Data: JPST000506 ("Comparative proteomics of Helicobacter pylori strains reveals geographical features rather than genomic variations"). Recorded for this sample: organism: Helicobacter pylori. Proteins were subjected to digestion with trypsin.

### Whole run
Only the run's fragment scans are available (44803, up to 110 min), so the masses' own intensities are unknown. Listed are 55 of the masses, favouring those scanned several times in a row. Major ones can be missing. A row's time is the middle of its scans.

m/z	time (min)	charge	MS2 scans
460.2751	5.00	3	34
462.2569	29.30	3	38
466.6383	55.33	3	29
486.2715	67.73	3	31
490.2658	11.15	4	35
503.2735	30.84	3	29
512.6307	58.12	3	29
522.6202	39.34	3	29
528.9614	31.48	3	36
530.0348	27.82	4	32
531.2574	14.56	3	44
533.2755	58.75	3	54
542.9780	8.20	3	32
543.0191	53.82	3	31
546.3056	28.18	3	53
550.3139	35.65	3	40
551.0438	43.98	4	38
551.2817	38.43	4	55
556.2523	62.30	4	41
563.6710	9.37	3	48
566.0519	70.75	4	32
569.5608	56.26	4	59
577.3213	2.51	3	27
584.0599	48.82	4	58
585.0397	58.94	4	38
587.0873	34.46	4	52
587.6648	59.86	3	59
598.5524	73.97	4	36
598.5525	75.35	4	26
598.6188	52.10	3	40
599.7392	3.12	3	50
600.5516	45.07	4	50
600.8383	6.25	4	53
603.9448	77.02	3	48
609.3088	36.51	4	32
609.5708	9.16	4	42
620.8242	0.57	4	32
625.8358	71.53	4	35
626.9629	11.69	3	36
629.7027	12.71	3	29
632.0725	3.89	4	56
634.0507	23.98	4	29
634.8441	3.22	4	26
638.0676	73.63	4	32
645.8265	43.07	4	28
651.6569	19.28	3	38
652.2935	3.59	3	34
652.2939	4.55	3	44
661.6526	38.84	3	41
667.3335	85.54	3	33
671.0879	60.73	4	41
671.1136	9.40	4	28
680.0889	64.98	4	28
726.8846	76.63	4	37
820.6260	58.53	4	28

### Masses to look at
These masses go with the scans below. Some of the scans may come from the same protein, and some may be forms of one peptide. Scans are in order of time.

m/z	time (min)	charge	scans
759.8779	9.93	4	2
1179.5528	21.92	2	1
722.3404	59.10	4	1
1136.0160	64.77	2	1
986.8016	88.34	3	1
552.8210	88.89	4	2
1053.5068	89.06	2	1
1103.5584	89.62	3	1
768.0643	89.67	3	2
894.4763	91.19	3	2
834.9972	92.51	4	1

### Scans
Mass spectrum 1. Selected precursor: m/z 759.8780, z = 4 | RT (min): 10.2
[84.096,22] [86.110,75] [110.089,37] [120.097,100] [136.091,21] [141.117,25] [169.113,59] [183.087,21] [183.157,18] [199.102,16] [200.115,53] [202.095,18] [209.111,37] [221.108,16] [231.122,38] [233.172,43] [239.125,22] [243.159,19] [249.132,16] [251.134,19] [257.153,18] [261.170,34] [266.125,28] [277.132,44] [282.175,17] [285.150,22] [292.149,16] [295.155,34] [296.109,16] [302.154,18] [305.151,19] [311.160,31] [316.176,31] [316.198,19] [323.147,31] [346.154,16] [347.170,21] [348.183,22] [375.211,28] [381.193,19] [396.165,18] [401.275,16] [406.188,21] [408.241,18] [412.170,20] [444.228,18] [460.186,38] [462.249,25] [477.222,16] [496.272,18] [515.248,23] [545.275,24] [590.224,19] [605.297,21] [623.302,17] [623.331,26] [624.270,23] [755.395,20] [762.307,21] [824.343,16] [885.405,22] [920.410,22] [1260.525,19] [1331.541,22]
Annotation: 305.151 = y5 2+, 347.170 = b3, 375.211 = y3, 444.228 = y4-H2O, 462.249 = y4, 477.222 = b4-NH3, 623.302 = b5, 755.395 = parent-H2O 4+, 824.343 = b7, 885.405 = y7, 920.410 = b8-NH3
Top candidate: AQFFENSILLPAFINAHTHFEFSNNK, high, 90%
From: a variant or close relative of Adenosine deaminase (HP_0267, O25046)

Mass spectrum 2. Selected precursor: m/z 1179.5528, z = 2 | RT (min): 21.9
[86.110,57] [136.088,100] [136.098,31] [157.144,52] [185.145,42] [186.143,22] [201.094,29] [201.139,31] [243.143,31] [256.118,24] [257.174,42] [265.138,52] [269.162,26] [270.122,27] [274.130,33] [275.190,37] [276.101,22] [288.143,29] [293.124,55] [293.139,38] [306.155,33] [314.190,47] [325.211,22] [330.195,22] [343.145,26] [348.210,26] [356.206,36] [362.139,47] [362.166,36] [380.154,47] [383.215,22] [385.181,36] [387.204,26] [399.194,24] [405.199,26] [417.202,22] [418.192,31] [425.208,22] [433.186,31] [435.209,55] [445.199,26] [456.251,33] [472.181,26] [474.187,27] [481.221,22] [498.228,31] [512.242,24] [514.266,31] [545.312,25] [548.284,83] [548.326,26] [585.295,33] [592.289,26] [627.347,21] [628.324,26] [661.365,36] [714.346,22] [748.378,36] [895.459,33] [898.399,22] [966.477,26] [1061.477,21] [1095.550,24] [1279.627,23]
Annotation: 418.192 = y3-NH3, 435.209 = y3, 548.284 = y4, 661.365 = y5, 748.378 = y6, 895.459 = y7, 966.477 = y8, 1061.477 = b10-H2O, 1095.550 = y9, 1279.627 = y11
Top candidate: AIYESASDIEALEAFSLLC(cam)QK, low, 45%; AIYESASDLEALEAFSLLC(cam)QK, low, 45%
These differ only by I and L, which have the same mass.
From: a variant or close relative of Tryptophan synthase beta chain (trpB, A0AAE7P5X7)

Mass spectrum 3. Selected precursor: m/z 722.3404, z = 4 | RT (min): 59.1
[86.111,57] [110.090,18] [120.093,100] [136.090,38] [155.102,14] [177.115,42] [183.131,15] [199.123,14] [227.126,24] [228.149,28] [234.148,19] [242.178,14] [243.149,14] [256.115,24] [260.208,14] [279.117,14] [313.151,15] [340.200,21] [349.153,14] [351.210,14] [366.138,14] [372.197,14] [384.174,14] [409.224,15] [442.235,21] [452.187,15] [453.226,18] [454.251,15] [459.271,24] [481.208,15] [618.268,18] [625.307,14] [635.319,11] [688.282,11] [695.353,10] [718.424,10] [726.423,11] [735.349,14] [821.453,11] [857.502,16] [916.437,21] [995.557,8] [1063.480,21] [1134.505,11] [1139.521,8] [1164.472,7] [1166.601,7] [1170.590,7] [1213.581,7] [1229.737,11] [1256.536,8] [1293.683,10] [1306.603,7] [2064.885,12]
Annotation: 242.178 = y2-H2O, 313.151 = y5 2+, 453.226 = b4, 625.307 = y5, 735.349 = y6-H2O, 916.437 = y7, 1063.480 = y8, 1134.505 = y9, 1306.603 = b12
Top candidate: GFFTPELNESALNGFQAFYQSYDLK, high, 90%
From: D-lactate dehydrogenase (cytochrome) (EGV97_01930, A0A4Y4XJH9)

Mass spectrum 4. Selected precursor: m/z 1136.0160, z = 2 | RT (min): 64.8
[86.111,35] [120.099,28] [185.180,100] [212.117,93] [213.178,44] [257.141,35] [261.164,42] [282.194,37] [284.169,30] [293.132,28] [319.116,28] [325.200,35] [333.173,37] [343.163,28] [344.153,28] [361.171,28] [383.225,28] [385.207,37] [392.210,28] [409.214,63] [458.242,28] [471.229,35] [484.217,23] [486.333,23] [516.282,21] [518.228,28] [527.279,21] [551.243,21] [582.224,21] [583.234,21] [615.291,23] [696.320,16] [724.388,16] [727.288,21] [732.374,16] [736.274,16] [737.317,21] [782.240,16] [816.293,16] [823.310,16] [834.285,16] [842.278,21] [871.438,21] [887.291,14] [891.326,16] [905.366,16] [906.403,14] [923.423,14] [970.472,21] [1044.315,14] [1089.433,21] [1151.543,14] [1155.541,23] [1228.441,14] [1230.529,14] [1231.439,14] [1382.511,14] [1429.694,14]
Annotation: none made
Top candidate: no reliable match

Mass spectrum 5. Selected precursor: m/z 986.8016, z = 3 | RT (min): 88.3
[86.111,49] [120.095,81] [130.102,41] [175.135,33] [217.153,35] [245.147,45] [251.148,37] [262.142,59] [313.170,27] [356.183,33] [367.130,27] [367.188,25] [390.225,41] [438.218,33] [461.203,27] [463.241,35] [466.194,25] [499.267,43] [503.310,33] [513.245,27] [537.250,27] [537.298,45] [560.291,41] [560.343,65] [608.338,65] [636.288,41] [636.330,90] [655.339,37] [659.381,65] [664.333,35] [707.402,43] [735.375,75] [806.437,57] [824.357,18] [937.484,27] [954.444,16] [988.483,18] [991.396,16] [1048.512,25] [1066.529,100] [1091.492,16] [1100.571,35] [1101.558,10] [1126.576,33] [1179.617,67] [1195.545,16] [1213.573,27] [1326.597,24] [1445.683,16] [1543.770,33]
Annotation: 262.142 = y2, 499.267 = b6, 503.310 = y5, 636.330 = b7, 655.339 = y12-NH3 2+, 659.381 = y7, 735.375 = b8, 806.437 = y8, 937.484 = y9, 1048.512 = y10-H2O, 1066.529 = y10, 1126.576 = b11, 1179.617 = y11, 1195.545 = b12-H2O, 1213.573 = b12, 1326.597 = b13-H2O
Top candidate: AVAGEAHVPFFSMGGSSFIEMFVGLGASR, high, 90%
From: ATP-dependent zinc metalloprotease FtsH (ftsH, P71408)

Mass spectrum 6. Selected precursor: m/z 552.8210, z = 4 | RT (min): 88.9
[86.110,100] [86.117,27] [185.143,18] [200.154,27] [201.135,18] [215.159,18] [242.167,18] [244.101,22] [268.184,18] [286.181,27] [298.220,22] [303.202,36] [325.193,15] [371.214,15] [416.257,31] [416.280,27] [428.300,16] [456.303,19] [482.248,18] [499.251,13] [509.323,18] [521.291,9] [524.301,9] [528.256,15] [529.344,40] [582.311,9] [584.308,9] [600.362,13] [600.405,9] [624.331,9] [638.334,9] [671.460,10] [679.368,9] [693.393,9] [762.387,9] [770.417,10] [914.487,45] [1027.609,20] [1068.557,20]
Annotation: 286.181 = b3, 325.193 = b4-H2O, 416.257 = y4, 509.323 = b6-H2O, 529.344 = y5, 600.362 = y6, 770.417 = b9, 914.487 = y9, 1027.609 = y10, 1068.557 = b12
Top candidate: LTAGLAGADLANIINEAALLAGR, high, 90%
From: ATP-dependent zinc metalloprotease FtsH (ftsH, P71408)

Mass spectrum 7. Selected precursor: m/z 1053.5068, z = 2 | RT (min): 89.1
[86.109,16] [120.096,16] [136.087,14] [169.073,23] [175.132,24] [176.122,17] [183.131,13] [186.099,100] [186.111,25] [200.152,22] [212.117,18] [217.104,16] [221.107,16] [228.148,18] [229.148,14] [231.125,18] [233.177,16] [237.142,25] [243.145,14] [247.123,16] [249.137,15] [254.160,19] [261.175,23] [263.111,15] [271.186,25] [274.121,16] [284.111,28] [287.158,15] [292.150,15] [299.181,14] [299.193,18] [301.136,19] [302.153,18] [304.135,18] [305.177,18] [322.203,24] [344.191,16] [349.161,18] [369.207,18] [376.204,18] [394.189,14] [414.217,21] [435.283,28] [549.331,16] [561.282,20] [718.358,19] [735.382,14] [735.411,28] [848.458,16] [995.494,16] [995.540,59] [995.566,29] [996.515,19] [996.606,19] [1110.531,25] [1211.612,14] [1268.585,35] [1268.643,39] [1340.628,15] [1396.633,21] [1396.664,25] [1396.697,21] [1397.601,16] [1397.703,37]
Annotation: 271.186 = a3, 299.181 = b3, 414.217 = int(LWN), 435.283 = y3, 549.331 = y4, 561.282 = int(FLWN), 718.358 = y5-NH3, 735.382 = y5, 848.458 = y6, 995.540 = y7, 996.515 = b10, 1110.531 = y8, 1211.612 = y9, 1268.643 = y10, 1396.697 = y12
Top candidate: ANIFTYGAGTDFLWNIFR, very high, 99%
From: Hop family outer membrane protein HopG (hopG, A0A7K1NYY5)

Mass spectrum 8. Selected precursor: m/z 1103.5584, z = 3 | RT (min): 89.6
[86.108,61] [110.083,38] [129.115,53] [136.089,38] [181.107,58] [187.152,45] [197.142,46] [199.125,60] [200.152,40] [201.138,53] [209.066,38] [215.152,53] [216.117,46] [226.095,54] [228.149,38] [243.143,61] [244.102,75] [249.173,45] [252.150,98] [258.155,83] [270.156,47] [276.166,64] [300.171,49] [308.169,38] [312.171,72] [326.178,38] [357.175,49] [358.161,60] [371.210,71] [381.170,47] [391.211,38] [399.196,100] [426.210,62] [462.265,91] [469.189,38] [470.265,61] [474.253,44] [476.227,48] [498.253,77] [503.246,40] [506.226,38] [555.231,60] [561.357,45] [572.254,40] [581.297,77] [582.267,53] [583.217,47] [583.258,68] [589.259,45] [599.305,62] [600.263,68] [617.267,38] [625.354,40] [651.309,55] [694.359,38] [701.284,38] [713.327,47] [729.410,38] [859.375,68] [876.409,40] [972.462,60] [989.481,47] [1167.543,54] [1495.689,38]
Annotation: 243.143 = b2, 276.166 = y2, 357.175 = b3, 462.265 = y4, 469.189 = b4-NH3, 498.253 = int(PTAEV), 506.226 = int(LYND), 582.267 = b5-H2O, 583.217 = b5-NH3, 599.305 = int(PTAEVT), 600.263 = b5, 713.327 = b6, 859.375 = b7-NH3, 876.409 = b7, 972.462 = b8-NH3, 989.481 = b8, 1167.543 = y10
Top candidate: IENENLYLIPTAEVTLTNLYNDTIVSVEK, high, 90%
From: Serine--tRNA ligase (serS, A0ABD7CET9)

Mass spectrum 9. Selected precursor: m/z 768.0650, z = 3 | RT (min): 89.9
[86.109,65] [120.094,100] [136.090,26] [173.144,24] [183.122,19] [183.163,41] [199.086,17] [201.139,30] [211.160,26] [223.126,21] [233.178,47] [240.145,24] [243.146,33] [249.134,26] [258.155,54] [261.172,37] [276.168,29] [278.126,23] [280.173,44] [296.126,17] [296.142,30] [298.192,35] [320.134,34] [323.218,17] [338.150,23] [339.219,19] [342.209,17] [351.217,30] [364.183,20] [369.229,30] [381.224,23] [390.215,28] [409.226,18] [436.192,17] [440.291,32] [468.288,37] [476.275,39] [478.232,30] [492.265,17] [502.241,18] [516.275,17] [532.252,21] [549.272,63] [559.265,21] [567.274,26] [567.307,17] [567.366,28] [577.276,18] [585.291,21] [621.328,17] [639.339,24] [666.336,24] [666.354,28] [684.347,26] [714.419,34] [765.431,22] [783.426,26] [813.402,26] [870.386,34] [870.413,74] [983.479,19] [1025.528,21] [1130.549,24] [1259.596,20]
Annotation: 296.126 = b3-H2O, 364.183 = int(YSL), 468.288 = int(PLSAV), 476.275 = y4, 492.265 = y9 2+, 567.274 = b6-H2O, 585.291 = b6, 621.328 = y5-H2O, 639.339 = y5, 666.354 = b7-H2O, 684.347 = b7, 765.431 = b8-H2O, 783.426 = b8, 813.402 = y7, 870.413 = y8, 983.479 = y9, 1025.528 = b10-H2O, 1130.549 = y10, 1259.596 = y11
Top candidate: ESPLSAVVFLEFLGSSYSLEK, very high, 99%
From: a variant or close relative of Adenosine deaminase (HP_0267, O25046)

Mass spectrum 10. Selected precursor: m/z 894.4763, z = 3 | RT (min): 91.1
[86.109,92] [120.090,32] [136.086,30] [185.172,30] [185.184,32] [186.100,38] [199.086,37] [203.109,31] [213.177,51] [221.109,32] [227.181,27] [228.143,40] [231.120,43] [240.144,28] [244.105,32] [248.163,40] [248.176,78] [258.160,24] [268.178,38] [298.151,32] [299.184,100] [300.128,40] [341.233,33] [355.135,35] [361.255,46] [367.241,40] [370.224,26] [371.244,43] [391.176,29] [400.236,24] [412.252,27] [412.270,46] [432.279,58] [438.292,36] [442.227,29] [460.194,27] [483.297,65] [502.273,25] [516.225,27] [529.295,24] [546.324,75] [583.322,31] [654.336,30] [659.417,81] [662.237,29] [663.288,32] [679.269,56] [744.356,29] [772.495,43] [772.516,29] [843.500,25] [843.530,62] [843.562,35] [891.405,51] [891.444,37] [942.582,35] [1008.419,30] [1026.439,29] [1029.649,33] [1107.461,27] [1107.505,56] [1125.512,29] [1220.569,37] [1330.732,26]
Annotation: 185.172 = a2, 248.163 = y2, 361.255 = y3, 412.252 = int(ALLN), 432.279 = y4, 502.273 = b5-H2O, 529.295 = y5-NH3, 546.324 = y5, 659.417 = y6, 744.356 = b7-H2O, 772.495 = y7, 843.530 = y8, 891.405 = b8, 942.582 = y9, 1029.649 = y10, 1107.505 = b10-H2O, 1125.512 = b10, 1220.569 = b11-H2O, 1330.732 = y13
Top candidate: VLYGSQNEFSLLATESVALLNALTK, very high, 99%
From: Hop family outer membrane protein HopG (hopG, A0A7K1NYY5)

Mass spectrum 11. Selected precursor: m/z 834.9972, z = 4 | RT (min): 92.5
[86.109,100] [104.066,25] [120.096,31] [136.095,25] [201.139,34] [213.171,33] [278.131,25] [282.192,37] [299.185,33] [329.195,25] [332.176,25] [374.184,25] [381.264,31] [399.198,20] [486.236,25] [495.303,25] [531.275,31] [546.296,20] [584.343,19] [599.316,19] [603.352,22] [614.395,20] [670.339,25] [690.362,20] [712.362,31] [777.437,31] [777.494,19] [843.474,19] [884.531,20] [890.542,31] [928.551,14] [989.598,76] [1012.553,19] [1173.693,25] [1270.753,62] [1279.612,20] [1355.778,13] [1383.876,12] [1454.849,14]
Annotation: 299.185 = y5-NH3 2+, 399.198 = b4-H2O, 495.303 = y8 2+, 531.275 = b5, 614.395 = y5, 777.437 = y6, 777.494 = y14 2+, 890.542 = y7, 989.598 = y8, 1012.553 = b10, 1173.693 = y10, 1270.753 = y11, 1383.876 = y12, 1454.849 = y13
Top candidate: AIMTNLALALKATGMGLLVAIPAIVIYNLLVR, high, 90%
From: Putative biopolymer transport protein ExbB-like 2 (HP_1445, O25986) (or a close relative)

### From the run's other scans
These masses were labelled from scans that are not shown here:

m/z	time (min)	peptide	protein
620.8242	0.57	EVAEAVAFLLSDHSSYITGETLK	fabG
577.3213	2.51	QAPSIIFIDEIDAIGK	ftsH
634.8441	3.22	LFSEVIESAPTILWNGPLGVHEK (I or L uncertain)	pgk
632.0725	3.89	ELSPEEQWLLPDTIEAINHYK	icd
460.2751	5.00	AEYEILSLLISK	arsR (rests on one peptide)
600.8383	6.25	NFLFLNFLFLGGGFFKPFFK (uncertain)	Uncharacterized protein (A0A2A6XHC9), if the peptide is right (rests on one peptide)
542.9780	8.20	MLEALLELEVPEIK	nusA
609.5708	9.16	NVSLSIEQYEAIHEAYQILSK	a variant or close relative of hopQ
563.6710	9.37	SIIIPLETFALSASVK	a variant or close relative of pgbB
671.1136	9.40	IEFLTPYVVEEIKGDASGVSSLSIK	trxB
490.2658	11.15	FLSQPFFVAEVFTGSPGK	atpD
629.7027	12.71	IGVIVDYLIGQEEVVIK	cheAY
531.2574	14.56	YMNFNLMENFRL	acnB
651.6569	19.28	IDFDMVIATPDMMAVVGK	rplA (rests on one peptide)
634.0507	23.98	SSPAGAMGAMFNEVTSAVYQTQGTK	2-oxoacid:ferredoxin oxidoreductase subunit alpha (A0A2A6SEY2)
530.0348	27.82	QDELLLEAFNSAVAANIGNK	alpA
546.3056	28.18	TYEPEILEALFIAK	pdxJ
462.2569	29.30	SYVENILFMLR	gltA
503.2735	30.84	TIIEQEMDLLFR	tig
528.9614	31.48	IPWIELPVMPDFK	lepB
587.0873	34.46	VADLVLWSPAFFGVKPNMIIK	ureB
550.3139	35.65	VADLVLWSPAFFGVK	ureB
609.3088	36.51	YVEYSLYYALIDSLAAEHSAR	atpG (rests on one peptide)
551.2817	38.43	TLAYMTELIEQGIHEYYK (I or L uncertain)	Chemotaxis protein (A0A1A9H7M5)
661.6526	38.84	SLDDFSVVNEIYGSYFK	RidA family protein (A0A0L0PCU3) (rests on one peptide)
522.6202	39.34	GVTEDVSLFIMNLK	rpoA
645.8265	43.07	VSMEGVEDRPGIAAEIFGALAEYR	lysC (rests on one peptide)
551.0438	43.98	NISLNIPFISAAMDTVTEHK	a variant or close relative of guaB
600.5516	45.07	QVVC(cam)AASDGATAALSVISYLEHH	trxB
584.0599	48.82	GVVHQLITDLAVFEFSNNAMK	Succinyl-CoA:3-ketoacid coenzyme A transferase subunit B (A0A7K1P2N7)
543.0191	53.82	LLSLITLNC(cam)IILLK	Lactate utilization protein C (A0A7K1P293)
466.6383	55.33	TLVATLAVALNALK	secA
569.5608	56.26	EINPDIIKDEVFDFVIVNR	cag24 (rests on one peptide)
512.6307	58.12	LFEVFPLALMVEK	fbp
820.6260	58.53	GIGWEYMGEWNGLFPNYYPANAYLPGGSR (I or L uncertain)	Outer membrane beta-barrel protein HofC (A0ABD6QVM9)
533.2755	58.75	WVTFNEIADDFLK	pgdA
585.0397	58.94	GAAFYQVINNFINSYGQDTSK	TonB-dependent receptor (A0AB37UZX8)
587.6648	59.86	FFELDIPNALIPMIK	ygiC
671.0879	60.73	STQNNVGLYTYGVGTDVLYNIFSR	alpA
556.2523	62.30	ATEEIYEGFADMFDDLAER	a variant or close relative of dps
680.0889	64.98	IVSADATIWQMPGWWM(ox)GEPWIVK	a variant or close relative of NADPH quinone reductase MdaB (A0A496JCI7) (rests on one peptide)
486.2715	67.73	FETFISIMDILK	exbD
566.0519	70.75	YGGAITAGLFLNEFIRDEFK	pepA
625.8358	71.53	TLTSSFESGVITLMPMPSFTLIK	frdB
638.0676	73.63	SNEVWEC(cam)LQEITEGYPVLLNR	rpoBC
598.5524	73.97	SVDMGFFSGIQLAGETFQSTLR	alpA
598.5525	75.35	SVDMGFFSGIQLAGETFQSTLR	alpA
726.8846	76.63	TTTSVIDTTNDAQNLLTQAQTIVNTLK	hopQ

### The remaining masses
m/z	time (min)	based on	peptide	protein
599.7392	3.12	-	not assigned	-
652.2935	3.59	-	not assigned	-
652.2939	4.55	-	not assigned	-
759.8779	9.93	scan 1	AQFFENSILLPAFINAHTHFEFSNNK	a variant or close relative of HP_0267
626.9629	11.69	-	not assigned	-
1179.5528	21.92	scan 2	AIYESASDIEALEAFSLLC(cam)QK (I or L uncertain)	a variant or close relative of trpB
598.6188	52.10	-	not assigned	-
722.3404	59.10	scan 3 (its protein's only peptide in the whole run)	GFFTPELNESALNGFQAFYQSYDLK	D-lactate dehydrogenase (cytochrome) (A0A4Y4XJH9) (rests on one peptide)
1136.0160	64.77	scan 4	not assigned	-
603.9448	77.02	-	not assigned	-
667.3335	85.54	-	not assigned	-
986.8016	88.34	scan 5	AVAGEAHVPFFSMGGSSFIEMFVGLGASR	ftsH
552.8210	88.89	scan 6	LTAGLAGADLANIINEAALLAGR	ftsH
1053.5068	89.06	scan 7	ANIFTYGAGTDFLWNIFR	hopG
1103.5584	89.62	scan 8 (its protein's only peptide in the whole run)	IENENLYLIPTAEVTLTNLYNDTIVSVEK	serS (rests on one peptide)
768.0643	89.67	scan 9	ESPLSAVVFLEFLGSSYSLEK	a variant or close relative of HP_0267
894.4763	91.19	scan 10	VLYGSQNEFSLLATESVALLNALTK	hopG
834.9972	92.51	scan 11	AIMTNLALALKATGMGLLVAIPAIVIYNLLVR	HP_1445 (or a close relative)

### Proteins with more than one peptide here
- Scans 1 and 9: 2 peptides of Adenosine deaminase (HP_0267, O25046) or of its close relatives.
- Scans 5 and 6: 2 peptides of ATP-dependent zinc metalloprotease FtsH (ftsH, P71408). These scans cover residues 222-250 and 372-394 of its 632 residues.
- Scans 7 and 10: 2 peptides of Hop family outer membrane protein HopG (hopG, A0A7K1NYY5). These scans cover residues 184-208 and 343-360 of its 472 residues.